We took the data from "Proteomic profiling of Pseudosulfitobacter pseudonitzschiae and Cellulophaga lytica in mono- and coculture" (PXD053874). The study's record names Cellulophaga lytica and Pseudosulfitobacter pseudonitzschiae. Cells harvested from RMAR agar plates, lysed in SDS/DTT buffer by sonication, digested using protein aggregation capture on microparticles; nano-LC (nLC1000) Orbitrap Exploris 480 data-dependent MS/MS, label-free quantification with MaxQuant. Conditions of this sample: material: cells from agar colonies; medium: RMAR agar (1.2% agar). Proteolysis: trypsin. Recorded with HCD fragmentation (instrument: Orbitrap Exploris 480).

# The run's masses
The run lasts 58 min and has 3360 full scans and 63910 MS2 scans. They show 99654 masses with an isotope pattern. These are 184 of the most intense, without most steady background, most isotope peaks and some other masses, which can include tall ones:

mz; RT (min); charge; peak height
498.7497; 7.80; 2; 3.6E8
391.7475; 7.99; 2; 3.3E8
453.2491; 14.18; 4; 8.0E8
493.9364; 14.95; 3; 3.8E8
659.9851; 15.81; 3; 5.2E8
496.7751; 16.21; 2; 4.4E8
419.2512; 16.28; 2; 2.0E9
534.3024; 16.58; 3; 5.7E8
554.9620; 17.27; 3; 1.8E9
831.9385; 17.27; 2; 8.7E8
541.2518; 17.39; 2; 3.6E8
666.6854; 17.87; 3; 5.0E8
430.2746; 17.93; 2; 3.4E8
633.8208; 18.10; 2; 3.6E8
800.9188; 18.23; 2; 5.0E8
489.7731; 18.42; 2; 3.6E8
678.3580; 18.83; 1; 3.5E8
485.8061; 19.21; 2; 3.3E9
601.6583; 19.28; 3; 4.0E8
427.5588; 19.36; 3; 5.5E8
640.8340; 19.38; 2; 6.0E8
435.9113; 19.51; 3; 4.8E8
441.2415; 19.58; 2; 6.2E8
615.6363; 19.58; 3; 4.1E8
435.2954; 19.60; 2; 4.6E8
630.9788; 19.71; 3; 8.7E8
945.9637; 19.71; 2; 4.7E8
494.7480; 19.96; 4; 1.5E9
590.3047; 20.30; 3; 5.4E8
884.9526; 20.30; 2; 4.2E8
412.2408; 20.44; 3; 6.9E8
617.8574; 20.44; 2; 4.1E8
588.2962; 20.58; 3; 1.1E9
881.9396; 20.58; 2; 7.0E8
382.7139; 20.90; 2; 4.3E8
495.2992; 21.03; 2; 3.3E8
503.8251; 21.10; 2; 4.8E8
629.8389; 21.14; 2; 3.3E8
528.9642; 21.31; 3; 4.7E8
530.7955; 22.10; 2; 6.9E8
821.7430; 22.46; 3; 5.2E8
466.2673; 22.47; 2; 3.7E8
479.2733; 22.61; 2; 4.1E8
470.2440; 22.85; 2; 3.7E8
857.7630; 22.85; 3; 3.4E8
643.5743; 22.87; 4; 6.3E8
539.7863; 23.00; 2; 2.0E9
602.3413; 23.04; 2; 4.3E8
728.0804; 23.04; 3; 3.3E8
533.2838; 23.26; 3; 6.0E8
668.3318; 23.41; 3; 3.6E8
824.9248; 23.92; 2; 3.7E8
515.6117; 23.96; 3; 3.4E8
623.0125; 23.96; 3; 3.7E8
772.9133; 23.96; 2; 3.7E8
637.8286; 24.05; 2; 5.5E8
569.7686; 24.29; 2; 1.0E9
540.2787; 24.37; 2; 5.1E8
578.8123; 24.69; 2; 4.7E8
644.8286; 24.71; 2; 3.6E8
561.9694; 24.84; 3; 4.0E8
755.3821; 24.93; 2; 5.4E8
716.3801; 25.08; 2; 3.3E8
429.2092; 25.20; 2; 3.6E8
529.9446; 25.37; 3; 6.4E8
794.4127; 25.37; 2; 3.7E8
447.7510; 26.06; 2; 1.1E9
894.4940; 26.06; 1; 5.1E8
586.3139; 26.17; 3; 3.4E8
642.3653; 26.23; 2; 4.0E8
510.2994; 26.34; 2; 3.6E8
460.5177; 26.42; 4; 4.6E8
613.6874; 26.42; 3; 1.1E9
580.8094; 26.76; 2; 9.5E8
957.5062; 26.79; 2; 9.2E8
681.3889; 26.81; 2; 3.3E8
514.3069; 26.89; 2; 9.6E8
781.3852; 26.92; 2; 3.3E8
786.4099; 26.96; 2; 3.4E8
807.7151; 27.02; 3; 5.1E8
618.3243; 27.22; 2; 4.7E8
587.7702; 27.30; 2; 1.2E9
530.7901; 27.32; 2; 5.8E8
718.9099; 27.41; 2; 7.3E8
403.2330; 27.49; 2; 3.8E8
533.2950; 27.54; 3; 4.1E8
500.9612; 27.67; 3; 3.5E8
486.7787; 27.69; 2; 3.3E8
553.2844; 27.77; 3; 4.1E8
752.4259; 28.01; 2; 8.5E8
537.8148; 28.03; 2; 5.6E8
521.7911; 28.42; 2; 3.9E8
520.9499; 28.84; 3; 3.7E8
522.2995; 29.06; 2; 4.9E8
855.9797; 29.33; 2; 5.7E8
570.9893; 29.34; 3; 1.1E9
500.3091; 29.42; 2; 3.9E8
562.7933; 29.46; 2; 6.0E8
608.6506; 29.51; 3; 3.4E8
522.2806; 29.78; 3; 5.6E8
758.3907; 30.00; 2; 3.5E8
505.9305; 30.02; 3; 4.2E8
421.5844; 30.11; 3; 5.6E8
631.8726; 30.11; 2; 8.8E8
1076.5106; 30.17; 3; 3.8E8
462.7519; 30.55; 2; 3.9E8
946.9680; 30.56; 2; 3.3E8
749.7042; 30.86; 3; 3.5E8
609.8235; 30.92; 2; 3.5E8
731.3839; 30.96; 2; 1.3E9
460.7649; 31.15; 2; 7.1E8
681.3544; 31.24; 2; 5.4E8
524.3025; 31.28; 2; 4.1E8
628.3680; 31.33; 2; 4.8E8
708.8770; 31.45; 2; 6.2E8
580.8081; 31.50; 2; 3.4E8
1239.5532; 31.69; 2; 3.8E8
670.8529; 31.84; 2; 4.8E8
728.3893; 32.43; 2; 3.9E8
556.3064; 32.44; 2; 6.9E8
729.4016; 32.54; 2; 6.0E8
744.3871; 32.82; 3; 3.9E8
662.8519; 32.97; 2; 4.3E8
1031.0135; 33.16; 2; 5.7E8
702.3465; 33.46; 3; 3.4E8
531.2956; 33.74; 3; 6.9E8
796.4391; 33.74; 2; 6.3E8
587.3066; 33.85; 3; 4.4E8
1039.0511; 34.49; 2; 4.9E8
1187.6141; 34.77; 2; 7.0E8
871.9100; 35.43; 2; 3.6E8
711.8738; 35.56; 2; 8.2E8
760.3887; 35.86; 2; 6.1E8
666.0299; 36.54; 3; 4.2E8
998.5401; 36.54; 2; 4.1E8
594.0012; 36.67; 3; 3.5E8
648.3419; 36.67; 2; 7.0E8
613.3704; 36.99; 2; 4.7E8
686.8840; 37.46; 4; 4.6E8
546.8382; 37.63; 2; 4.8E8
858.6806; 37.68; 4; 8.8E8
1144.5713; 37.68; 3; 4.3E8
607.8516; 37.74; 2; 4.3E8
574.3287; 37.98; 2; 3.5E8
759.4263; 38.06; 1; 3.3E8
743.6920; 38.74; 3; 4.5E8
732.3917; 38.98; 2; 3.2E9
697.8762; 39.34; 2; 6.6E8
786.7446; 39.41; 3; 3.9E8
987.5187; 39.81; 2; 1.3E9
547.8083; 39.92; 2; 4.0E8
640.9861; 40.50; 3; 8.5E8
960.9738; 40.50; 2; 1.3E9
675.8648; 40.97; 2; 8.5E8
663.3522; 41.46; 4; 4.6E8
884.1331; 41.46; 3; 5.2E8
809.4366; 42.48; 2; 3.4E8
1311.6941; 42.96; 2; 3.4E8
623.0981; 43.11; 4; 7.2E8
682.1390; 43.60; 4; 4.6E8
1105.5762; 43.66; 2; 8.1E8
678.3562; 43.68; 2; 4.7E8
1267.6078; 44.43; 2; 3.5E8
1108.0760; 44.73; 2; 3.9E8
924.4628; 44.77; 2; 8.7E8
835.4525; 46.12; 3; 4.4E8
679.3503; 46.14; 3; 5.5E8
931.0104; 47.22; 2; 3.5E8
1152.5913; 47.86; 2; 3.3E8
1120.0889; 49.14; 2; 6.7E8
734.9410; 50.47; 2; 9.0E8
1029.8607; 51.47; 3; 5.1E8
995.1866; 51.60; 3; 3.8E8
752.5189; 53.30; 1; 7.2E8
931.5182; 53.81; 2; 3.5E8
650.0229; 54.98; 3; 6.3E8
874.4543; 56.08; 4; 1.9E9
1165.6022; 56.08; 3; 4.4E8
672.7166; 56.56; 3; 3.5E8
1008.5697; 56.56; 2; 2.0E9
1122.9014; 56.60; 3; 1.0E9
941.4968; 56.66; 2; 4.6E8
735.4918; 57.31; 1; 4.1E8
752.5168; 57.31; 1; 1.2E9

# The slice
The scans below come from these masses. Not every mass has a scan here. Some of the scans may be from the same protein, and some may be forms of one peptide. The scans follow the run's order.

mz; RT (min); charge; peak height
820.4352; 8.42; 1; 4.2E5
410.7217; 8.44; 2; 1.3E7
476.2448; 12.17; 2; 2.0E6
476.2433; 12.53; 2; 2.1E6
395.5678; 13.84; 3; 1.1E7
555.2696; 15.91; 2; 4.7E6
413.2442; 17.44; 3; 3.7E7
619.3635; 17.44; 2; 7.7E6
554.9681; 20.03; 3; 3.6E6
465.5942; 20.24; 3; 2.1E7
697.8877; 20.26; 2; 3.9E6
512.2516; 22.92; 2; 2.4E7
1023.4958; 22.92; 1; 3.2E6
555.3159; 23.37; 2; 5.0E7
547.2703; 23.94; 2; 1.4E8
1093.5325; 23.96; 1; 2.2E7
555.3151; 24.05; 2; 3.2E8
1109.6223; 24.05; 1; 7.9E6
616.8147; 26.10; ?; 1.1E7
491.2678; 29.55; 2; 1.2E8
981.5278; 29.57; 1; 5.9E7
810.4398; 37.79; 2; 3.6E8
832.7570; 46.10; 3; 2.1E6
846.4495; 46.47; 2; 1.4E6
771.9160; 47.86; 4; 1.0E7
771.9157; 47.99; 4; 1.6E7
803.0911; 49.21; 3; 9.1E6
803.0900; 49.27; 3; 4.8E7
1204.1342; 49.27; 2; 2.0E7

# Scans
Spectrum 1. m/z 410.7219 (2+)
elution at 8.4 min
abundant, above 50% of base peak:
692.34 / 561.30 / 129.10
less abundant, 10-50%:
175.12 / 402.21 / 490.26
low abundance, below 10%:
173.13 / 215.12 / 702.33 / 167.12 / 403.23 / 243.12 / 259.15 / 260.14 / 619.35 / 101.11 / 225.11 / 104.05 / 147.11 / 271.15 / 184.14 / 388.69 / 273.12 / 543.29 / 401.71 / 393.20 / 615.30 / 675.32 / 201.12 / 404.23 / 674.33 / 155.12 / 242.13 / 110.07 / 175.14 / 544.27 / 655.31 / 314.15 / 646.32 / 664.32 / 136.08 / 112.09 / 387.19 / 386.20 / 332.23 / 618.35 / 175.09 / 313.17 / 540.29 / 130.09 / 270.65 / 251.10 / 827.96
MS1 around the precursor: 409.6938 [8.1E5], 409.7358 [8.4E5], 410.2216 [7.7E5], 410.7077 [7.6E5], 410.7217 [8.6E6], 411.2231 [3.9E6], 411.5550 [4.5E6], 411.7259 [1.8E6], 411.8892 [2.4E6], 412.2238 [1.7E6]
What it could be: {"KMASIDR": "99%"}
Ion assignments: [(175.12, "y1"), (403.23, "y3"), (490.26, "y4"), (561.30, "y5"), (692.34, "y6"), (260.14, "b2"), (646.32, "b6"), (273.12, "y2-NH3"), (386.20, "y3-NH3"), (543.29, "y5-H2O"), (544.27, "y5-NH3"), (674.33, "y6-H2O"), (675.32, "y6-NH3"), (242.13, "b2-H2O"), (243.12, "b2-NH3"), (313.17, "b3-H2O"), (314.15, "b3-NH3"), (101.11, "a1"), (401.71, "p-H2O^2"), (402.21, "p-NH3^2"), (173.13, "SI-CO internal"), (201.12, "SI internal"), (104.05, "immonium M"), (112.09, "immonium R-NH3")]

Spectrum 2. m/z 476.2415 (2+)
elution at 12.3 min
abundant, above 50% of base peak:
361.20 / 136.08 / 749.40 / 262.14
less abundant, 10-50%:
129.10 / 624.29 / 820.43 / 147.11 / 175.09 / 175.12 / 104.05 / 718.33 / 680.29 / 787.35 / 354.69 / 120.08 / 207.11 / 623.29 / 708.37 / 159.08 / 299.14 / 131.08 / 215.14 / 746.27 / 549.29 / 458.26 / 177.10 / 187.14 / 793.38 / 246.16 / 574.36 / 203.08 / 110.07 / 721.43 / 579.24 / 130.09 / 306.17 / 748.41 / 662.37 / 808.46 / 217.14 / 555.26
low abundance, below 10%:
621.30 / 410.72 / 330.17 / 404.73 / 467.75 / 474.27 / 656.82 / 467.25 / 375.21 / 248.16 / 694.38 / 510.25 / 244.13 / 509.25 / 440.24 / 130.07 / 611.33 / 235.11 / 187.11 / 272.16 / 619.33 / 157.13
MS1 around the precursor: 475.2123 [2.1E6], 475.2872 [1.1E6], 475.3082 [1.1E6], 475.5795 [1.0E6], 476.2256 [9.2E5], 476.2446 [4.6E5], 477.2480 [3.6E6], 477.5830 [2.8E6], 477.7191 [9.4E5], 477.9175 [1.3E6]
What it could be: {"MASIDRMK": "99%"}
Ion assignments: [(147.11, "y1"), (549.29, "y4"), (662.37, "y5"), (749.40, "y6"), (820.43, "y7"), (410.72, "y7^2"), (203.08, "b2"), (129.10, "y1-H2O"), (130.09, "y1-NH3"), (787.35, "b7-H2O"), (175.09, "a2"), (272.16, "ASI internal"), (104.05, "immonium M")]

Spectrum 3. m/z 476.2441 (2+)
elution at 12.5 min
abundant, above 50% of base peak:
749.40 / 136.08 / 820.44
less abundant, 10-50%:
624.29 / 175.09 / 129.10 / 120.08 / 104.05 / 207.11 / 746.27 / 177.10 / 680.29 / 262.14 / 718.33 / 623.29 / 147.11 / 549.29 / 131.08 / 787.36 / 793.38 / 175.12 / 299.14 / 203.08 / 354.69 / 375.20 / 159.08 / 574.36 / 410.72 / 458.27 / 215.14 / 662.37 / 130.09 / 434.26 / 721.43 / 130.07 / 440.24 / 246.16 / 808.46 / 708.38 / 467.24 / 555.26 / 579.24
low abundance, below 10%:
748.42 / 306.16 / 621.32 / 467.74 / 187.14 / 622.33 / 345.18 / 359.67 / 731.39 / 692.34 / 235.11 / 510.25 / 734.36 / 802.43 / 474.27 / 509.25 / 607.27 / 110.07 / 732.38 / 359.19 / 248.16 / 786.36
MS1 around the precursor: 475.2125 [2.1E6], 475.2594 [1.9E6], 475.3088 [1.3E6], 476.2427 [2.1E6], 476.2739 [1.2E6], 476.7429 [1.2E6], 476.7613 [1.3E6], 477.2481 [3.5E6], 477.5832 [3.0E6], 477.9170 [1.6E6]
Same precursor as scan 2 and at about the same time. Recurring here: that scan's b2, y1, y4, y5, y6, y7 and y7^2.
What it could be: {"MASIDRMK": "99%"}
Ion assignments: [(147.11, "y1"), (434.26, "y3"), (549.29, "y4"), (662.37, "y5"), (749.40, "y6"), (375.20, "y6^2"), (820.44, "y7"), (410.72, "y7^2"), (203.08, "b2"), (129.10, "y1-H2O"), (130.09, "y1-NH3"), (731.39, "y6-H2O"), (732.38, "y6-NH3"), (802.43, "y7-H2O"), (787.36, "b7-H2O"), (175.09, "a2"), (104.05, "immonium M")]

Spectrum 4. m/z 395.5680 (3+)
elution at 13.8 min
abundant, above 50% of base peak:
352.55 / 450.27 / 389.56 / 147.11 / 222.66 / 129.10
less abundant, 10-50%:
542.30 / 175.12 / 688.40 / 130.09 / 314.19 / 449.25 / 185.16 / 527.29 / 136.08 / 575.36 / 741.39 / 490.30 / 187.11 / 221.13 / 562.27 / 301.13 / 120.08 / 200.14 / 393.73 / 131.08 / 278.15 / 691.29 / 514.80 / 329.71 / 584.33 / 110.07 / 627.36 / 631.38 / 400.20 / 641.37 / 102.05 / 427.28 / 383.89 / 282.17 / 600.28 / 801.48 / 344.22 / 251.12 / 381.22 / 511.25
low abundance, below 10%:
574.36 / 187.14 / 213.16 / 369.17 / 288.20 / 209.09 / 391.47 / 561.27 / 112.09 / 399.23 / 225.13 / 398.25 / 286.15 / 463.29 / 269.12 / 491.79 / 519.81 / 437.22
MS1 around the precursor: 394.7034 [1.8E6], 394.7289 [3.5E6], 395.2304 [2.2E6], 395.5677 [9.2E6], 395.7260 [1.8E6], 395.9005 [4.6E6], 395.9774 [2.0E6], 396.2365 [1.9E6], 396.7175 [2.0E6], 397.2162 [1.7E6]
What it could be: {"ERLQVDRLR": "99%"}
Ion assignments: [(175.12, "y1"), (288.20, "y2"), (222.66, "y3^2"), (329.71, "y5^2"), (393.73, "y6^2"), (450.27, "y7^2"), (352.55, "y8^3"), (286.15, "b2"), (399.23, "b3"), (527.29, "b4"), (741.39, "b6"), (449.25, "b7^2"), (427.28, "y3-NH3"), (542.30, "y4-NH3"), (641.37, "y5-NH3"), (519.81, "y8-NH3^2"), (269.12, "b2-NH3"), (381.22, "b3-H2O"), (102.05, "a1"), (389.56, "p-H2O^3"), (398.25, "RLQ internal"), (112.09, "immonium R-NH3")]
Likely also present: IVATLGPATSKK/3 at m/z 395.91, with y1 147.11, b2 213.16, y4 463.29, y6 631.38, y7 688.40, y8 801.48

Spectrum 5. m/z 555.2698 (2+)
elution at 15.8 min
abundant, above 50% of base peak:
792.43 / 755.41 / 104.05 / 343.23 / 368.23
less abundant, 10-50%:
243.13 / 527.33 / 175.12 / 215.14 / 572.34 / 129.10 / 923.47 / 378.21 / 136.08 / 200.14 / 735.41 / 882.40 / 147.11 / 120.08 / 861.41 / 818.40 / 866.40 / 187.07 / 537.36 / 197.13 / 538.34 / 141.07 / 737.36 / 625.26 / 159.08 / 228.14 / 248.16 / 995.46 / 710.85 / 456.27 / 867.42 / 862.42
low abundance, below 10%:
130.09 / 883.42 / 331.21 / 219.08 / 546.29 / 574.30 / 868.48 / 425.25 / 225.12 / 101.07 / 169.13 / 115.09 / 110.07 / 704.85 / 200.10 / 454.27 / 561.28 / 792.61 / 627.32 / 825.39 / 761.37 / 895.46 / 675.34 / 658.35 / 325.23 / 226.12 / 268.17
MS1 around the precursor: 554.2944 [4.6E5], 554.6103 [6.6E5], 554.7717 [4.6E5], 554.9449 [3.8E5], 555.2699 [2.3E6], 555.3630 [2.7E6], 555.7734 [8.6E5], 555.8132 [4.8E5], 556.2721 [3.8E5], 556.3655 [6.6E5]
What it could be: {"NLGSISDM(+15.99)TR": "90%"}
Ion assignments: [(175.12, "y1"), (625.26, "y5"), (825.39, "y7"), (882.40, "y8"), (228.14, "b2"), (818.40, "y8-CH4SO"), (200.14, "a2"), (104.05, "immonium M")]

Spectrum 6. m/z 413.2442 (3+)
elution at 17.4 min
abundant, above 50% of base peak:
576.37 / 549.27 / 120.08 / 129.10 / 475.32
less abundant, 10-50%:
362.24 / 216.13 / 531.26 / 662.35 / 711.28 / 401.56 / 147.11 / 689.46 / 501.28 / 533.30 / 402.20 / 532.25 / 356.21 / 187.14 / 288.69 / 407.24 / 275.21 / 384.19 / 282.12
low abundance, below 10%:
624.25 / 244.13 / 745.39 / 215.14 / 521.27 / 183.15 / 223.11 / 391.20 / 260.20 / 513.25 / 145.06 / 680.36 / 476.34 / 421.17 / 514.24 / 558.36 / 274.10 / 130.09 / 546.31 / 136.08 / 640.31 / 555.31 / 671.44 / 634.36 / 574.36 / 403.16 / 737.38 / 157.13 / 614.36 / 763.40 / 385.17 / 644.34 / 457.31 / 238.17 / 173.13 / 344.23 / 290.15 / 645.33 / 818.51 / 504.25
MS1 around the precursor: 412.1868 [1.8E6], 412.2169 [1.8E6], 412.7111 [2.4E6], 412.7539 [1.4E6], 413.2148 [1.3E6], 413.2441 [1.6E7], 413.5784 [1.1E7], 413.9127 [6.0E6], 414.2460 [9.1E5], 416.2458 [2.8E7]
What it could be: {"KDGTFLTLSKK": "99%"}
Ion assignments: [(147.11, "y1"), (275.21, "y2"), (362.24, "y3"), (475.32, "y4"), (238.17, "y4^2"), (576.37, "y5"), (288.69, "y5^2"), (689.46, "y6"), (555.31, "y10^2"), (244.13, "b2"), (402.20, "b4"), (549.27, "b5"), (662.35, "b6"), (763.40, "b7"), (546.31, "b10^2"), (129.10, "y1-H2O"), (130.09, "y1-NH3"), (344.23, "y3-H2O"), (457.31, "y4-H2O"), (558.36, "y5-H2O"), (671.44, "y6-H2O"), (818.51, "y7-H2O"), (384.19, "b4-H2O"), (385.17, "b4-NH3"), (531.26, "b5-H2O"), (532.25, "b5-NH3"), (644.34, "b6-H2O"), (645.33, "b6-NH3"), (745.39, "b7-H2O"), (216.13, "a2"), (521.27, "a5"), (634.36, "a6"), (407.24, "p-H2O^3"), (187.14, "LT-CO internal"), (215.14, "LT internal"), (274.10, "DGT internal"), (421.17, "DGTF internal"), (120.08, "immonium F")]

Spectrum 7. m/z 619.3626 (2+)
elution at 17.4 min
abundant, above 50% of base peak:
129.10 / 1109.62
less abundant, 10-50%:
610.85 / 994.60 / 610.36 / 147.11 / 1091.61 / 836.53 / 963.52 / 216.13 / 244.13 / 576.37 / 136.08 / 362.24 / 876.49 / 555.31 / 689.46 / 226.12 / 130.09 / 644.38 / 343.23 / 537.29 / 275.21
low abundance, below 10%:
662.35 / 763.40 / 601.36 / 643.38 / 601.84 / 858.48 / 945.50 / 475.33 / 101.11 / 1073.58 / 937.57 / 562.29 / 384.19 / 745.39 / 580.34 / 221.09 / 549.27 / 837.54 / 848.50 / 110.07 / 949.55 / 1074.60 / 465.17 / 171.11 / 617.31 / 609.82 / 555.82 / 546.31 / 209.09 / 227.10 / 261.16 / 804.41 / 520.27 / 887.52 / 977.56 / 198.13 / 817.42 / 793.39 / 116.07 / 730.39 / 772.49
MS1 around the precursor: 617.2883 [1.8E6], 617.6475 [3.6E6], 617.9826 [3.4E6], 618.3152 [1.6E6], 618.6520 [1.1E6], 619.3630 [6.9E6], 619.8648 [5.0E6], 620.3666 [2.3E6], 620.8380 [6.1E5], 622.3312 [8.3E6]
The same neutral mass as scan 6, in a different charge state and at about the same time. The peaks in common include that scan's b10^2, y1, y2, y3, y4, y5, y6 and y10^2.
What it could be: {"KDGTFLTLSKK": "99%"}
Ion assignments: [(147.11, "y1"), (275.21, "y2"), (362.24, "y3"), (475.33, "y4"), (576.37, "y5"), (689.46, "y6"), (836.53, "y7"), (937.57, "y8"), (994.60, "y9"), (1109.62, "y10"), (555.31, "y10^2"), (244.13, "b2"), (549.27, "b5"), (662.35, "b6"), (763.40, "b7"), (876.49, "b8"), (963.52, "b9"), (1091.61, "b10"), (546.31, "b10^2"), (129.10, "y1-H2O"), (130.09, "y1-NH3"), (977.56, "y9-NH3"), (226.12, "b2-H2O"), (227.10, "b2-NH3"), (384.19, "b4-H2O"), (745.39, "b7-H2O"), (858.48, "b8-H2O"), (945.50, "b9-H2O"), (101.11, "a1"), (216.13, "a2"), (610.36, "p-H2O^2"), (610.85, "p-NH3^2"), (261.16, "FL internal")]

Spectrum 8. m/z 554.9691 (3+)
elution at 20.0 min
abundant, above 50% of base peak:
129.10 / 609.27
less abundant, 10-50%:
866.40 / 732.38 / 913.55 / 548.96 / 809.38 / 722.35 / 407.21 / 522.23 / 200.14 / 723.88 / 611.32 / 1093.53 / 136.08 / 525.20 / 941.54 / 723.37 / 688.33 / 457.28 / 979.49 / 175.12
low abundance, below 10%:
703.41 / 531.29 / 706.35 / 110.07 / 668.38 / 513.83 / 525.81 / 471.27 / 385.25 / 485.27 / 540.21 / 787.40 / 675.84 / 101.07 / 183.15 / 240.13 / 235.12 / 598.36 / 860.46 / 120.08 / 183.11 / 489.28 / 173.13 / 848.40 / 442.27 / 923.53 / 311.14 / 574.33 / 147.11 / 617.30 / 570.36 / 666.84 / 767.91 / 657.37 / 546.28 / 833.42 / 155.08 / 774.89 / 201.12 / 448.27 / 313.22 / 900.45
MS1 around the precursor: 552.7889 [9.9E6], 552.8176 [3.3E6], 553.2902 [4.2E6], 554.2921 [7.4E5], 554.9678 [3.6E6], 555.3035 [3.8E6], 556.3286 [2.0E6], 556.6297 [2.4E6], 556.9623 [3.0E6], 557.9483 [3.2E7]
What it could be: {"AKLEKNLGSISDMTR": "99%"}
Ion assignments: [(175.12, "y1"), (407.21, "y3"), (522.23, "y4"), (609.27, "y5"), (722.35, "y6"), (809.38, "y7"), (866.40, "y8"), (979.49, "y9"), (1093.53, "y10"), (611.32, "y11^2"), (675.84, "y12^2"), (732.38, "y13^2"), (531.29, "y14^3"), (200.14, "b2"), (313.22, "b3"), (442.27, "b4"), (570.36, "b5"), (941.54, "b9"), (471.27, "b9^2"), (848.40, "y8-H2O"), (666.84, "y12-H2O^2"), (723.37, "y13-H2O^2"), (183.11, "b2-NH3"), (923.53, "b9-H2O"), (913.55, "a9"), (548.96, "p-H2O^3"), (173.13, "SI-CO internal"), (201.12, "SI internal"), (485.27, "LEKN internal"), (723.88, "y13-H2O^2 M+1")]

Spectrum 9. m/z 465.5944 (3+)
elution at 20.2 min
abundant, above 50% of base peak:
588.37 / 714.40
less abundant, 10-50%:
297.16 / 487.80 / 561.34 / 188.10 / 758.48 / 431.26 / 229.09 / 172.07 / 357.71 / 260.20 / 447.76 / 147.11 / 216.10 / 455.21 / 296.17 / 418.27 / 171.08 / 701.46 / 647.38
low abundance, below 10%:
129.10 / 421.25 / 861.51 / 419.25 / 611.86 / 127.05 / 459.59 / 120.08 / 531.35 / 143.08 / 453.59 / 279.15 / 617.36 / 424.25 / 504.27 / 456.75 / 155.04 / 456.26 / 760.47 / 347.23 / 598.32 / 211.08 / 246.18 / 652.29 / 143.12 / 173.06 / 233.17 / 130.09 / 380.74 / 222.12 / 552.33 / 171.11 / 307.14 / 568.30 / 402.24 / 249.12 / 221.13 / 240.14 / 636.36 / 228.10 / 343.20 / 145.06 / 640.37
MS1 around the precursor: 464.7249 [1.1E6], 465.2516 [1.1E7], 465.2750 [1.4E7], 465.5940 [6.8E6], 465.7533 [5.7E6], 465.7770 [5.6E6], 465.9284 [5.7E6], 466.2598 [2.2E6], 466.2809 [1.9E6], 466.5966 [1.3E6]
What it could be: {"DGTFLTLSKKER": "99%"}
Ion assignments: [(647.38, "y5"), (760.47, "y6"), (380.74, "y6^2"), (861.51, "y7"), (431.26, "y7^2"), (487.80, "y8^2"), (561.34, "y9^2"), (611.86, "y10^2"), (640.37, "y11^2"), (173.06, "b2"), (552.33, "y9-H2O^2"), (155.04, "b2-H2O"), (145.06, "a2"), (459.59, "p-H2O^3"), (120.08, "immonium F")]
Likely also present: GNGIGLATVK/2 at m/z 465.27, with y1 147.11, b2 172.07, b3 229.09, y2 246.18, y3 347.23, y4 418.27, y5 531.35, y6 588.37, y7 701.46, y8 758.48

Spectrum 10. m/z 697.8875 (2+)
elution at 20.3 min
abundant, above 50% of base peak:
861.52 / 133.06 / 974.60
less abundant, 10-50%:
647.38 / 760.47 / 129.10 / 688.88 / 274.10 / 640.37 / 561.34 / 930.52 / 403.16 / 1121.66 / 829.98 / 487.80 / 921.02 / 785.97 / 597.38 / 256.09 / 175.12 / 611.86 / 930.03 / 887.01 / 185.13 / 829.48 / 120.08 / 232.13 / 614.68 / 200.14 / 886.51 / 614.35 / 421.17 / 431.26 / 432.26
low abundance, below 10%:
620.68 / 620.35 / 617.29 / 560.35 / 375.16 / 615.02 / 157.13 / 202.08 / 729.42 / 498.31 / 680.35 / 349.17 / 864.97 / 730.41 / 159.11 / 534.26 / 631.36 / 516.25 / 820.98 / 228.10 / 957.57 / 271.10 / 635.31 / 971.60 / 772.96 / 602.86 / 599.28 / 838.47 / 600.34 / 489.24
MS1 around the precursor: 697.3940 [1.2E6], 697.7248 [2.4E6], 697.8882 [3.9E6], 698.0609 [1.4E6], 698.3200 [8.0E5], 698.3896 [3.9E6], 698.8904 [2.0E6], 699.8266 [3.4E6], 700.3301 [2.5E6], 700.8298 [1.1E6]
Same neutral mass as scan 9, at another charge and at about the same time. Recurring here: that scan's y5, y6, y7, y7^2, y8^2, y9^2, y10^2 and y11^2.
What it could be: {"DGTFLTLSKKER": "99%"}
Ion assignments: [(175.12, "y1"), (432.26, "y3"), (560.35, "y4"), (647.38, "y5"), (760.47, "y6"), (861.52, "y7"), (431.26, "y7^2"), (974.60, "y8"), (487.80, "y8^2"), (1121.66, "y9"), (561.34, "y9^2"), (611.86, "y10^2"), (640.37, "y11^2"), (274.10, "b3"), (421.17, "b4"), (534.26, "b5"), (635.31, "b6"), (957.57, "y8-NH3"), (602.86, "y10-H2O^2"), (631.36, "y11-H2O^2"), (256.09, "b3-H2O"), (403.16, "b4-H2O"), (516.25, "b5-H2O"), (688.88, "p-H2O^2"), (120.08, "immonium F")]

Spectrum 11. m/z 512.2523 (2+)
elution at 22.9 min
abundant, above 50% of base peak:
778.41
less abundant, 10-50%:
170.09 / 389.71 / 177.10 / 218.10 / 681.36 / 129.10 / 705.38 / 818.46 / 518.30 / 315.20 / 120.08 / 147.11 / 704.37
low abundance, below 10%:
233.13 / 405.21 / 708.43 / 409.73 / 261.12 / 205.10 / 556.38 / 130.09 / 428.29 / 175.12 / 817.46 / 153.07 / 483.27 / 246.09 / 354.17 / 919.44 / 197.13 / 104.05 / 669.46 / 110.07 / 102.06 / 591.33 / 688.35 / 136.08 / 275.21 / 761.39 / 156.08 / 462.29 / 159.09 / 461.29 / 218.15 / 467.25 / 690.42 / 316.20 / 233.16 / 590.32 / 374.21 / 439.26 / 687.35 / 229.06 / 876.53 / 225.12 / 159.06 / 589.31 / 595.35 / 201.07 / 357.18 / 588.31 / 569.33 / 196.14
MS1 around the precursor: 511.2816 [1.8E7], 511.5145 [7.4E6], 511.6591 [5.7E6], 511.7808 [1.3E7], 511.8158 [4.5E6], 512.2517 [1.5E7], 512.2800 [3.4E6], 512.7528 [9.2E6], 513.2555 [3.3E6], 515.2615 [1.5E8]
What it could be: {"NMPYITER": "99%"}
Ion assignments: [(175.12, "y1"), (405.21, "y3"), (518.30, "y4"), (681.36, "y5"), (778.41, "y6"), (389.71, "y6^2"), (246.09, "b2"), (761.39, "y6-NH3"), (229.06, "b2-NH3"), (218.10, "a2"), (374.21, "PYI internal"), (102.06, "immonium E"), (104.05, "immonium M"), (136.08, "immonium Y")]

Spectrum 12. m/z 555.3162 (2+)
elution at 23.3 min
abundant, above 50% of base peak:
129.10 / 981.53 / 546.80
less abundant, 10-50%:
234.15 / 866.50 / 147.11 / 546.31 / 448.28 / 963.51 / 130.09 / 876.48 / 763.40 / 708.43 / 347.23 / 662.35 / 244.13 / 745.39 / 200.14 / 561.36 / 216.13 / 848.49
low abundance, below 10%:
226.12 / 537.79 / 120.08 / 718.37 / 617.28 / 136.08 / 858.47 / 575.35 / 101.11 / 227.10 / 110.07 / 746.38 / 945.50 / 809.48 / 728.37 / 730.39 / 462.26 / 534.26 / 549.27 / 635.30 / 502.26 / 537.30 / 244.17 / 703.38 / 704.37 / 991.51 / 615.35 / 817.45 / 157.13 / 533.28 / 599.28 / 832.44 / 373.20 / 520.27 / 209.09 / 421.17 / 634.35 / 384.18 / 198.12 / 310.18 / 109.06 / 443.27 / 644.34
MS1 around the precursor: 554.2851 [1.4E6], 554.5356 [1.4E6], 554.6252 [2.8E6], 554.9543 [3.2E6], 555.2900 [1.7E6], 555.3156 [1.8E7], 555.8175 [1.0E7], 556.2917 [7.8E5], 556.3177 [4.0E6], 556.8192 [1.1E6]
Compared with scan 7, the neutral mass is about 128.09 Da lighter. Shared peaks include scan 7's b2, b5, b6, b7, b8, b9 and y1. Shifted by that mass: scan 7's y3 to 234.15 (y2 here), y4 to 347.23 (y3 here), y5 to 448.28 (y4 here), y6 to 561.36 (y5 here), y7 to 708.43 (y6 here).
What it could be: {"KDGTFLTLSK": "99%"}
Ion assignments: [(147.11, "y1"), (234.15, "y2"), (347.23, "y3"), (448.28, "y4"), (561.36, "y5"), (708.43, "y6"), (809.48, "y7"), (866.50, "y8"), (981.53, "y9"), (244.13, "b2"), (549.27, "b5"), (662.35, "b6"), (763.40, "b7"), (876.48, "b8"), (963.51, "b9"), (129.10, "y1-H2O"), (130.09, "y1-NH3"), (848.49, "y8-H2O"), (226.12, "b2-H2O"), (227.10, "b2-NH3"), (384.18, "b4-H2O"), (644.34, "b6-H2O"), (745.39, "b7-H2O"), (373.20, "b7-H2O^2"), (858.47, "b8-H2O"), (945.50, "b9-H2O"), (101.11, "a1"), (216.13, "a2"), (634.35, "a6"), (546.31, "p-H2O^2"), (546.80, "p-NH3^2"), (421.17, "DGTF internal"), (120.08, "immonium F")]

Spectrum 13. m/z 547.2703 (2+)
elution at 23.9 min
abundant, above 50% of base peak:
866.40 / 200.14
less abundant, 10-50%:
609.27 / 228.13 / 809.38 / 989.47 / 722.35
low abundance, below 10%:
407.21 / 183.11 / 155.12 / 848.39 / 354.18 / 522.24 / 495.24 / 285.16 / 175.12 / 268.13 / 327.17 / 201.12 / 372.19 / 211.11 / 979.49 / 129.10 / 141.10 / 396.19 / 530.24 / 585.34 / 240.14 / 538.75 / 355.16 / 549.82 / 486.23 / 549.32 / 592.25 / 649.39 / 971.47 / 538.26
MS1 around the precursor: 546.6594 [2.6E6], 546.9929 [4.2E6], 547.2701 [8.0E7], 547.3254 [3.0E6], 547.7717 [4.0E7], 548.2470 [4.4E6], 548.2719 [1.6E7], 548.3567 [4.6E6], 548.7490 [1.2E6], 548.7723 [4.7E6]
Compared with scan 5, this peptide measures about 16.00 Da lighter. Recurring here: scan 5's b2 and y1. Moved by the same mass: scan 5's y5 to 609.27, y7 to 809.38, y8 to 866.40.
What it could be: {"NLGSISDMTR": "99%"}
Ion assignments: [(175.12, "y1"), (407.21, "y3"), (522.24, "y4"), (609.27, "y5"), (722.35, "y6"), (809.38, "y7"), (866.40, "y8"), (979.49, "y9"), (228.13, "b2"), (285.16, "b3"), (372.19, "b4"), (396.19, "y7-H2O^2"), (848.39, "y8-H2O"), (211.11, "b2-NH3"), (268.13, "b3-NH3"), (354.18, "b4-H2O"), (355.16, "b4-NH3"), (200.14, "a2"), (538.26, "p-H2O^2"), (538.75, "p-NH3^2"), (183.11, "SI-H2O internal"), (201.12, "SI internal")]

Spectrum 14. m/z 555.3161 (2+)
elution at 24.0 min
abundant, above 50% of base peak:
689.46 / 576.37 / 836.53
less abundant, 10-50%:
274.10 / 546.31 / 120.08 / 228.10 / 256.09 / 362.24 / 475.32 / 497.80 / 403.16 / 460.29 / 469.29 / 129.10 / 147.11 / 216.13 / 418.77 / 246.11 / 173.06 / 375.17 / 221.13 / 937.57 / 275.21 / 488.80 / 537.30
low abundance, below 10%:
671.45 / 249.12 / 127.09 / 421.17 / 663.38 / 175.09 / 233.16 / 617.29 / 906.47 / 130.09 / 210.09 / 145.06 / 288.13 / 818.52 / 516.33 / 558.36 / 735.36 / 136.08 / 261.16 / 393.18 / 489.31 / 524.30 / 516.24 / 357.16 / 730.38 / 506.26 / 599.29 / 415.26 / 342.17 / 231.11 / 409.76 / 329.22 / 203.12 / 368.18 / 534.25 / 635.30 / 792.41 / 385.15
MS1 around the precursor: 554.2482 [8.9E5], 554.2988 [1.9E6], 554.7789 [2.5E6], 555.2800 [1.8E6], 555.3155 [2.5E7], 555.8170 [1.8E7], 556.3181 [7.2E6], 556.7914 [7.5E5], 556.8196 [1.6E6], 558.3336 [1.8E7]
Against scan 7, the neutral mass is about 128.09 Da lighter. The peaks in common include scan 7's y1, y2, y3, y4, y5, y6, y7 and y8. Shifted by that mass: that scan's b5 to 421.17 (b4 here), b6 to 534.25 (b5 here), b7 to 635.30 (b6 here).
What it could be: {"DGTFLTLSKK": "99%"}
Ion assignments: [(147.11, "y1"), (275.21, "y2"), (362.24, "y3"), (475.32, "y4"), (576.37, "y5"), (689.46, "y6"), (836.53, "y7"), (418.77, "y7^2"), (937.57, "y8"), (469.29, "y8^2"), (497.80, "y9^2"), (173.06, "b2"), (274.10, "b3"), (421.17, "b4"), (534.25, "b5"), (635.30, "b6"), (129.10, "y1-H2O"), (130.09, "y1-NH3"), (558.36, "y5-H2O"), (671.45, "y6-H2O"), (818.52, "y7-H2O"), (409.76, "y7-H2O^2"), (460.29, "y8-H2O^2"), (488.80, "y9-H2O^2"), (256.09, "b3-H2O"), (403.16, "b4-H2O"), (516.24, "b5-H2O"), (617.29, "b6-H2O"), (730.38, "b7-H2O"), (145.06, "a2"), (246.11, "a3"), (393.18, "a4"), (506.26, "a5"), (546.31, "p-H2O^2"), (216.13, "SK internal"), (221.13, "TF-CO internal"), (231.11, "TF-H2O internal"), (233.16, "FL-CO internal"), (249.12, "TF internal"), (261.16, "FL internal"), (329.22, "LSK internal"), (415.26, "LTLS internal"), (120.08, "immonium F")]

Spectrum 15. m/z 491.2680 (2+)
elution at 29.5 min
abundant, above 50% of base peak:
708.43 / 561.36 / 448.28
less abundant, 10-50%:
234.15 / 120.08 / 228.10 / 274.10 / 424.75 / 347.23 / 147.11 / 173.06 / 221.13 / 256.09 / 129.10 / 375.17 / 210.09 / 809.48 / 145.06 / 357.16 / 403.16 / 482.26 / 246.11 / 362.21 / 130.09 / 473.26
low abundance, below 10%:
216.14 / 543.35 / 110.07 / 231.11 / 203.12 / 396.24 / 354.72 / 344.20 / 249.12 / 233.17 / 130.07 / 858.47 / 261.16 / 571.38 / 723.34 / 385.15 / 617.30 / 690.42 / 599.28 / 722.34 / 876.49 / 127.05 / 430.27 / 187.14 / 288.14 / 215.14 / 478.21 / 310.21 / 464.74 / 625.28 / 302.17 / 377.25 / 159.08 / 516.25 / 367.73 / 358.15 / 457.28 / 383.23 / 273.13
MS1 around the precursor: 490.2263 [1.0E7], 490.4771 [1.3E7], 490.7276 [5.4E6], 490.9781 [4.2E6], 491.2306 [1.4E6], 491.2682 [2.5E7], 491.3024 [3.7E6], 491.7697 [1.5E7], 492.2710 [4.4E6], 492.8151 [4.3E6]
Compared with scan 14, the neutral mass is about 128.10 Da lighter. The peaks in common include that scan's b2, b3 and y1. Shifted by that mass: that scan's y3 to 234.15 (y2 here), y4 to 347.23 (y3 here), y5 to 448.28 (y4 here), y6 to 561.36 (y5 here), y7 to 708.43 (y6 here).
What it could be: {"DGTFLTLSK": "99%"}
Ion assignments: [(147.11, "y1"), (234.15, "y2"), (347.23, "y3"), (448.28, "y4"), (561.36, "y5"), (708.43, "y6"), (354.72, "y6^2"), (809.48, "y7"), (173.06, "b2"), (274.10, "b3"), (129.10, "y1-H2O"), (130.09, "y1-NH3"), (216.14, "y2-H2O"), (430.27, "y4-H2O"), (543.35, "y5-H2O"), (690.42, "y6-H2O"), (396.24, "y7-H2O^2"), (424.75, "y8-H2O^2"), (256.09, "b3-H2O"), (403.16, "b4-H2O"), (516.25, "b5-H2O"), (617.30, "b6-H2O"), (145.06, "a2"), (246.11, "a3"), (482.26, "p-H2O^2"), (159.08, "GT internal"), (187.14, "LT-CO internal"), (215.14, "LT internal"), (221.13, "TF-CO internal"), (231.11, "TF-H2O internal"), (233.17, "FL-CO internal"), (249.12, "TF internal"), (261.16, "FL internal"), (302.17, "TLS internal"), (344.20, "TFL-H2O internal"), (362.21, "TFL internal"), (120.08, "immonium F")]

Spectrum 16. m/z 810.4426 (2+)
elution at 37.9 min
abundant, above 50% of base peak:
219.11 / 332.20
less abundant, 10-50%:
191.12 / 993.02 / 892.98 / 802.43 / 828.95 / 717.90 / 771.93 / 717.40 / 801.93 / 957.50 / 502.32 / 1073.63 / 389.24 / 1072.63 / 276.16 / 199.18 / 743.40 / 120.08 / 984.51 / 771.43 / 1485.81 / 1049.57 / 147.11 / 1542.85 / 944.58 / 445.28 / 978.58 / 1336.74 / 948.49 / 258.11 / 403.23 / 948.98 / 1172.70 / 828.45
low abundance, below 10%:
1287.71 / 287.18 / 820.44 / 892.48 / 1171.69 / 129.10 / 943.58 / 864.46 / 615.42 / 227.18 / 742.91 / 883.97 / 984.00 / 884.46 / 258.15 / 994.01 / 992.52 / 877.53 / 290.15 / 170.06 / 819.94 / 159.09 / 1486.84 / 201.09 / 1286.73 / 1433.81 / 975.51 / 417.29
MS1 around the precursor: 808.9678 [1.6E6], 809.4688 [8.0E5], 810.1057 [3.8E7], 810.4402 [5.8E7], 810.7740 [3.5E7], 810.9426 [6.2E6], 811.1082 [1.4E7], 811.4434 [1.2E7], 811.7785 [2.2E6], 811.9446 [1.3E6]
What it could be: {"WPGGMLTNFVTIRK": "90%"}
Ion assignments: [(147.11, "y1"), (877.53, "y7"), (978.58, "y8"), (1336.74, "y12"), (1433.81, "y13"), (717.40, "y13^2"), (129.10, "y1-H2O"), (801.93, "p-NH3^2"), (120.08, "immonium F"), (159.09, "immonium W"), (717.90, "y13^2 M+1"), (802.43, "p-NH3^2 M+1")]

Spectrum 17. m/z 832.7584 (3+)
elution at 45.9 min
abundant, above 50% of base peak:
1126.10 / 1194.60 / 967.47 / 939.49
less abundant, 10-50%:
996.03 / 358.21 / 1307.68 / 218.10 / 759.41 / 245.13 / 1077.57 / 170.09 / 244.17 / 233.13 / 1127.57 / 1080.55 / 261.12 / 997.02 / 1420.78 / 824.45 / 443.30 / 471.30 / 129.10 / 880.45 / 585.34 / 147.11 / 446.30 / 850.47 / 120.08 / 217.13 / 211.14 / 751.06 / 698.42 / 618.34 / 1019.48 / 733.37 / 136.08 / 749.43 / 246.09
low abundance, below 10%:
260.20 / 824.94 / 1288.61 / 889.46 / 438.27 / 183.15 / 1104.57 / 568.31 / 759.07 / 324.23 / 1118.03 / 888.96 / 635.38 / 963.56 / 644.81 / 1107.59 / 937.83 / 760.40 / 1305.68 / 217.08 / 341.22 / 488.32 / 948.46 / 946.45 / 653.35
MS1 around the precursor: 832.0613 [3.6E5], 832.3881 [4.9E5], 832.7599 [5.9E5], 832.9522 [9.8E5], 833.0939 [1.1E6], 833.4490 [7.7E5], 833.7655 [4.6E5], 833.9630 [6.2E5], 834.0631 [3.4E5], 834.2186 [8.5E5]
What it could be: {"NMPYITERWPGGMLTNFVTIR": "99%"}
Ion assignments: [(488.32, "y4"), (635.38, "y5"), (749.43, "y6"), (850.47, "y7"), (963.56, "y8"), (1305.68, "y12"), (653.35, "y12^2"), (824.45, "y14^2"), (888.96, "y15^2"), (939.49, "y16^2"), (996.03, "y17^2"), (1077.57, "y18^2"), (1126.10, "y19^2"), (751.06, "y19^3"), (246.09, "b2"), (1288.61, "b10"), (644.81, "b10^2"), (471.30, "y4-NH3"), (880.45, "y15-NH3^2"), (218.10, "a2"), (760.40, "PYITER internal"), (120.08, "immonium F"), (136.08, "immonium Y"), (889.46, "y15^2 M+1")]

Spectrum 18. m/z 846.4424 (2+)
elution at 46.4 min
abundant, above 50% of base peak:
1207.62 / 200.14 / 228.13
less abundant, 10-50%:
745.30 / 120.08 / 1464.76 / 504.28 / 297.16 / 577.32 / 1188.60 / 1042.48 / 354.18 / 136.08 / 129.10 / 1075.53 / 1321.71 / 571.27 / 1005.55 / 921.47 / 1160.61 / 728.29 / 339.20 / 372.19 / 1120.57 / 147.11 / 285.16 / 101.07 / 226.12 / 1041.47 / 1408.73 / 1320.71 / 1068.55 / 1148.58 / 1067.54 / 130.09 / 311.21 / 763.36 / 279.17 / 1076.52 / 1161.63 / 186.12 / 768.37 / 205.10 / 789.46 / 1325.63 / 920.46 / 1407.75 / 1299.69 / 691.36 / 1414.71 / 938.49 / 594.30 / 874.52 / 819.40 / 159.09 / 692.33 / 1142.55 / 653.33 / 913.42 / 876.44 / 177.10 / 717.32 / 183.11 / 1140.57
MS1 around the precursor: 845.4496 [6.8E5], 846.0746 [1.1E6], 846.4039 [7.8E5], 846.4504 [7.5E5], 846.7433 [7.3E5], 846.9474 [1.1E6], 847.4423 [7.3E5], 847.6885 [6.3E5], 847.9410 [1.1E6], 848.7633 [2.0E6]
Compared with scan 13, this peptide measures about 598.34 Da heavier. Shared peaks include that scan's b2, b3 and b4. Shifted by that mass: scan 13's y3 to 1005.55 (y9 here), y4 to 1120.57 (y10 here), y5 to 1207.62 (y11 here), y6 to 1320.71 (y12 here), y7 to 1407.75 (y13 here).
What it could be: {"NLGSISDMTRLPGALF": "99%"}
Ion assignments: [(279.17, "y2"), (504.28, "y5"), (874.52, "y8"), (1005.55, "y9"), (1120.57, "y10"), (1207.62, "y11"), (1320.71, "y12"), (1407.75, "y13"), (1464.76, "y14"), (228.13, "b2"), (285.16, "b3"), (372.19, "b4"), (1075.53, "b10"), (1188.60, "b11"), (354.18, "b4-H2O"), (1325.63, "b13-NH3"), (200.14, "a2"), (1160.61, "a11"), (226.12, "PGA internal"), (339.20, "LPGA internal"), (120.08, "immonium F")]

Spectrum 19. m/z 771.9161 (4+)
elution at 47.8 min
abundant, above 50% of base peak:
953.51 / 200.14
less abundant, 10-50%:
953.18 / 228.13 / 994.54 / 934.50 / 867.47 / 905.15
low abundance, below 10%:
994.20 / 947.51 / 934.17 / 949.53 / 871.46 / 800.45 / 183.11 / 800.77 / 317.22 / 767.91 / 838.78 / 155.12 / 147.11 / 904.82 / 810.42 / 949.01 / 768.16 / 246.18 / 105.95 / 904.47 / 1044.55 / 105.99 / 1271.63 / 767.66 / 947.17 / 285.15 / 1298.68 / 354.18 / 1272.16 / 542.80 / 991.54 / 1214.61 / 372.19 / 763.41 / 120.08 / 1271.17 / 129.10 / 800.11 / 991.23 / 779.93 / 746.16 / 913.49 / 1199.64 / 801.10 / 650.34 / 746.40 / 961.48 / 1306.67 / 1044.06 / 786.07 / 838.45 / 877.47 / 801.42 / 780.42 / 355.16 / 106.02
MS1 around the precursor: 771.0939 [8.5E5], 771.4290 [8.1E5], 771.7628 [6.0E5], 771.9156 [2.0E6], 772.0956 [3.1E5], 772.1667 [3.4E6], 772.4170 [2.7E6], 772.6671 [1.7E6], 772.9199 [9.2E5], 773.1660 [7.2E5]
Against scan 18, this peptide measures about 1392.77 Da heavier. The peaks in common include scan 18's b2, b3 and b4.
What it could be: {"NLGSISDMTRLPGALFIVDTMREHIAVK": "99%"}
Ion assignments: [(147.11, "y1"), (246.18, "y2"), (317.22, "y3"), (542.80, "y9^2"), (1199.64, "y10"), (1298.68, "y11"), (779.93, "y13^2"), (949.01, "y17^2"), (800.11, "y21^3"), (838.45, "y22^3"), (867.47, "y23^3"), (905.15, "y24^3"), (934.17, "y25^3"), (953.18, "y26^3"), (228.13, "b2"), (285.15, "b3"), (372.19, "b4"), (947.17, "b26^3"), (129.10, "y1-H2O"), (354.18, "b4-H2O"), (355.16, "b4-NH3"), (934.50, "b18-H2O^2"), (200.14, "a2"), (767.66, "p-NH3^4"), (120.08, "immonium F"), (767.91, "p-NH3^4 M+1"), (768.16, "p-NH3^4 M+2"), (800.45, "y21^3 M+1"), (838.78, "y22^3 M+1"), (947.51, "b26^3 M+1"), (953.51, "y26^3 M+1")]

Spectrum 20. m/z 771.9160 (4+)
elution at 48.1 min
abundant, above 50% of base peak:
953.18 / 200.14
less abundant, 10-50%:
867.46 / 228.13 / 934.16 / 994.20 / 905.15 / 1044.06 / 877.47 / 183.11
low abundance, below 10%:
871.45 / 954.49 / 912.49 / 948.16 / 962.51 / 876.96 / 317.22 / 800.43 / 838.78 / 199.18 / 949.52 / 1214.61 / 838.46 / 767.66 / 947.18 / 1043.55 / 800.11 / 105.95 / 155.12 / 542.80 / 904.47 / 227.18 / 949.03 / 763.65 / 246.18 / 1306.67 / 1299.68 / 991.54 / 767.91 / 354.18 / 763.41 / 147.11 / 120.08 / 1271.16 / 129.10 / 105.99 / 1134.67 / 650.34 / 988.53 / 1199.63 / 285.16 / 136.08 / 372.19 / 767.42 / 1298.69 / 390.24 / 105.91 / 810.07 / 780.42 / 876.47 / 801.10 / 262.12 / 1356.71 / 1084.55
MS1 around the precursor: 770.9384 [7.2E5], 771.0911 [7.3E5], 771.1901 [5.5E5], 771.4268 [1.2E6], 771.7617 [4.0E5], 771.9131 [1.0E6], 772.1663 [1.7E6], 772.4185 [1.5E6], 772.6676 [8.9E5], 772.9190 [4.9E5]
The same precursor as scan 19 and at about the same time. Shared peaks include that scan's y11, y17^2, y21^3, y22^3, y23^3, y24^3, y25^3 and y26^3.
What it could be: {"NLGSISDMTRLPGALFIVDTMREHIAVK": "90%"}
Ion assignments: [(147.11, "y1"), (246.18, "y2"), (317.22, "y3"), (542.80, "y9^2"), (1199.63, "y10"), (1298.69, "y11"), (949.03, "y17^2"), (800.11, "y21^3"), (838.46, "y22^3"), (867.46, "y23^3"), (905.15, "y24^3"), (934.16, "y25^3"), (953.18, "y26^3"), (228.13, "b2"), (285.16, "b3"), (372.19, "b4"), (129.10, "y1-H2O"), (354.18, "b4-H2O"), (200.14, "a2"), (767.42, "p-H2O^4"), (767.66, "p-NH3^4"), (120.08, "immonium F"), (767.91, "p-NH3^4 M+1"), (949.52, "y17^2 M+1")]

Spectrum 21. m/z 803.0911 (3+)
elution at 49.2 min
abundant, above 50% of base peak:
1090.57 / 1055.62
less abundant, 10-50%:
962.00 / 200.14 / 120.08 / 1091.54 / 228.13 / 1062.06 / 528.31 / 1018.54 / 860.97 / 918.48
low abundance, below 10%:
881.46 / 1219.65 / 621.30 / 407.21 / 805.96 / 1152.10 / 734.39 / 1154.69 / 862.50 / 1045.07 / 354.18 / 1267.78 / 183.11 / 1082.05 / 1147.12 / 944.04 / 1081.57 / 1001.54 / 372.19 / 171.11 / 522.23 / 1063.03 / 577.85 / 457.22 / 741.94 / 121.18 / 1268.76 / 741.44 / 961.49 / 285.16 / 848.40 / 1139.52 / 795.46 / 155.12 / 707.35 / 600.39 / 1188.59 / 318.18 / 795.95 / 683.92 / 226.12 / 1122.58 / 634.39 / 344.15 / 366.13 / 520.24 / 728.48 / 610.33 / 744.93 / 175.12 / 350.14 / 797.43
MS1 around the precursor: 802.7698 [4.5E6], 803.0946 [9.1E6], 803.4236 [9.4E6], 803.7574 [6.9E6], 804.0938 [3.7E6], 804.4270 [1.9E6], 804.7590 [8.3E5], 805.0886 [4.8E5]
Compared with scan 20, this peptide measures about 677.38 Da lighter. The peaks in common include that scan's b2, b3 and b4. Moved by the same mass, divided by the ion's charge: that scan's y10 to 522.23 (y4 here), y11 to 621.30 (y5 here), y17^2 to 610.33 (y11^2 here).
What it could be: {"NLGSISDMTRLPGALFIVDTMR": "99%"}
Ion assignments: [(175.12, "y1"), (407.21, "y3"), (522.23, "y4"), (621.30, "y5"), (734.39, "y6"), (881.46, "y7"), (1122.58, "y10"), (1219.65, "y11"), (610.33, "y11^2"), (744.93, "y13^2"), (795.46, "y14^2"), (860.97, "y15^2"), (918.48, "y16^2"), (962.00, "y17^2"), (1018.54, "y18^2"), (1062.06, "y19^2"), (1090.57, "y20^2"), (1147.12, "y21^2"), (228.13, "b2"), (285.16, "b3"), (372.19, "b4"), (1188.59, "b11"), (707.35, "b14^2"), (1081.57, "y20-H2O^2"), (1082.05, "y20-NH3^2"), (354.18, "b4-H2O"), (200.14, "a2"), (797.43, "p-NH3^3"), (226.12, "PGA internal"), (120.08, "immonium F")]
Likely also present: LGFSDYLEDVLVPTEKVVQVR/3 at m/z 802.77, with b2 171.11, b3 318.18, b5 520.24, y5 600.39, y6 728.48, y9 1055.62, b10 1139.52, y10 1154.69, y11 1267.78

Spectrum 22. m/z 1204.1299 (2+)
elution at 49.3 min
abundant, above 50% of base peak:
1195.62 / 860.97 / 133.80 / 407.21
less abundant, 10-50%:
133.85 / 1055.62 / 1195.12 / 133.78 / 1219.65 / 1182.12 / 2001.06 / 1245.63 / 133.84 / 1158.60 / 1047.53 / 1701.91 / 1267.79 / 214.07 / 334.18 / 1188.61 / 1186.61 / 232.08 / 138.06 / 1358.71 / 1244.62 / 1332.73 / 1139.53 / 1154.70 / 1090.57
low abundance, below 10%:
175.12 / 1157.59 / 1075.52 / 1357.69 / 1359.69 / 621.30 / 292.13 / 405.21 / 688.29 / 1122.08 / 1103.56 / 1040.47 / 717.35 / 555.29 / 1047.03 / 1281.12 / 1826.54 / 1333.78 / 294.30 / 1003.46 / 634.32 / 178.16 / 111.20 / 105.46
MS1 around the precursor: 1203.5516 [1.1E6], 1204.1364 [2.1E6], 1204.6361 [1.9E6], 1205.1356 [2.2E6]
Same neutral mass as scan 21, in a different charge state and at about the same time. Shared peaks include that scan's b11, y1, y3, y5, y11, y15^2 and y20^2.
What it could be: {"NLGSISDMTRLPGALFIVDTMR": "90%"}
Ion assignments: [(175.12, "y1"), (407.21, "y3"), (621.30, "y5"), (1219.65, "y11"), (1332.73, "y12"), (860.97, "y15^2"), (1090.57, "y20^2"), (1075.52, "b10"), (1188.61, "b11"), (2001.06, "b19"), (717.35, "y6-NH3"), (634.32, "b12-H2O^2"), (1047.53, "a10"), (1195.12, "p-H2O^2"), (1195.62, "p-NH3^2")]
Likely also present: LGFSDYLEDVLVPTEKVVQVR/2 at m/z 1203.65, with b4 405.21, y9 1055.62, b10 1139.53, y10 1154.70

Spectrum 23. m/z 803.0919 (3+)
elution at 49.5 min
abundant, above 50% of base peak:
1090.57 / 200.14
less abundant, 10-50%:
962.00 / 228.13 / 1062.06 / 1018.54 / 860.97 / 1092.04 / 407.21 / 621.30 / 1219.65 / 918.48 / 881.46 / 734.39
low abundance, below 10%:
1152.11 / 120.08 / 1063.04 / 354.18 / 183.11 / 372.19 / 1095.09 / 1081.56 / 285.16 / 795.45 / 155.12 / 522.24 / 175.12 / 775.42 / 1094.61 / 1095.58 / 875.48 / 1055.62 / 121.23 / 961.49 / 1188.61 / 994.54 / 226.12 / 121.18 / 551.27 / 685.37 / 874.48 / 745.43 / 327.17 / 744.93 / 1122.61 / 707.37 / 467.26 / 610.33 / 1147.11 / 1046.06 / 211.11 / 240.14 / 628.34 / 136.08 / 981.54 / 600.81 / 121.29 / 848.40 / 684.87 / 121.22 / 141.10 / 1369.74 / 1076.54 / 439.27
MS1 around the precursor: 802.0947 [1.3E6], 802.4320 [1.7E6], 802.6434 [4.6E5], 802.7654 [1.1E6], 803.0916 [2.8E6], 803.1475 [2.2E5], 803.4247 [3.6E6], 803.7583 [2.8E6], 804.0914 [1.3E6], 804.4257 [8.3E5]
The same precursor as scan 21 and at about the same time. Recurring here: that scan's y14^2, y15^2, y16^2, y17^2, y18^2, y19^2, y20^2 and y21^2.
What it could be: {"NLGSISDMTRLPGALFIVDTMR": "99%"}
Ion assignments: [(175.12, "y1"), (407.21, "y3"), (522.24, "y4"), (621.30, "y5"), (734.39, "y6"), (881.46, "y7"), (994.54, "y8"), (1122.61, "y10"), (1219.65, "y11"), (610.33, "y11^2"), (744.93, "y13^2"), (795.45, "y14^2"), (860.97, "y15^2"), (918.48, "y16^2"), (962.00, "y17^2"), (1018.54, "y18^2"), (1062.06, "y19^2"), (1090.57, "y20^2"), (1147.11, "y21^2"), (228.13, "b2"), (285.16, "b3"), (372.19, "b4"), (1188.61, "b11"), (707.37, "b14^2"), (1081.56, "y20-H2O^2"), (211.11, "b2-NH3"), (354.18, "b4-H2O"), (467.26, "b5-H2O"), (200.14, "a2"), (226.12, "PGA internal"), (120.08, "immonium F"), (745.43, "y13^2 M+1")]

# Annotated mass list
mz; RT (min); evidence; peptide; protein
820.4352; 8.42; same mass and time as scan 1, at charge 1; KMASIDR; rpsB
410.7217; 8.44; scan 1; KMASIDR; rpsB
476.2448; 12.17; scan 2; MASIDRMK; rpsB
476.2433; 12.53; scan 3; MASIDRMK; rpsB
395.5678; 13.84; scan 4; ERLQVDRLR; rpsB
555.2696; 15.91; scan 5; NLGSISDM(+15.99)TR; rpsB
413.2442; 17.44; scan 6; KDGTFLTLSKK; rpsB
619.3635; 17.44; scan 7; KDGTFLTLSKK; rpsB
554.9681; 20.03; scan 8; AKLEKNLGSISDMTR; rpsB
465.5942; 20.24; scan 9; DGTFLTLSKKER; rpsB
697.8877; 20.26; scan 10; DGTFLTLSKKER; rpsB
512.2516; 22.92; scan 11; NMPYITER; rpsB
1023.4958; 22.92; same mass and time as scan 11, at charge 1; NMPYITER; rpsB
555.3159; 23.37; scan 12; KDGTFLTLSK; rpsB
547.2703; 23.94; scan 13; NLGSISDMTR; rpsB
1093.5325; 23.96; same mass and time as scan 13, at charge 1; NLGSISDMTR; rpsB
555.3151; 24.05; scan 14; DGTFLTLSKK; rpsB
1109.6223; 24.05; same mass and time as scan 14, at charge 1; DGTFLTLSKK; rpsB
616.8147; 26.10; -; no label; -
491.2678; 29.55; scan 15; DGTFLTLSK; rpsB
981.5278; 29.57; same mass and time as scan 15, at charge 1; DGTFLTLSK; rpsB
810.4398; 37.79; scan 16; WPGGMLTNFVTIRK; rpsB
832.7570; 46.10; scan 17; NMPYITERWPGGMLTNFVTIR; rpsB
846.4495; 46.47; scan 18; NLGSISDMTRLPGALF; rpsB
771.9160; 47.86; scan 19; NLGSISDMTRLPGALFIVDTMREHIAVK; rpsB
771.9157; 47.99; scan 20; NLGSISDMTRLPGALFIVDTMREHIAVK; rpsB
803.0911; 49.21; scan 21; NLGSISDMTRLPGALFIVDTMR; rpsB
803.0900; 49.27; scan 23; NLGSISDMTRLPGALFIVDTMR; rpsB
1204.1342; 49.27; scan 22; NLGSISDMTRLPGALFIVDTMR; rpsB

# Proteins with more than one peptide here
- Scans 1, 2, 3, 4, 5, 6, 7, 8, 9, 10, 11, 12, 13, 14, 15, 16, 17, 18, 19, 20, 21, 22 and 23: 16 peptides of Small ribosomal subunit protein uS2 (rpsB, F0RC28). These scans cover residues 89-110 and 114-175 of its 340 residues.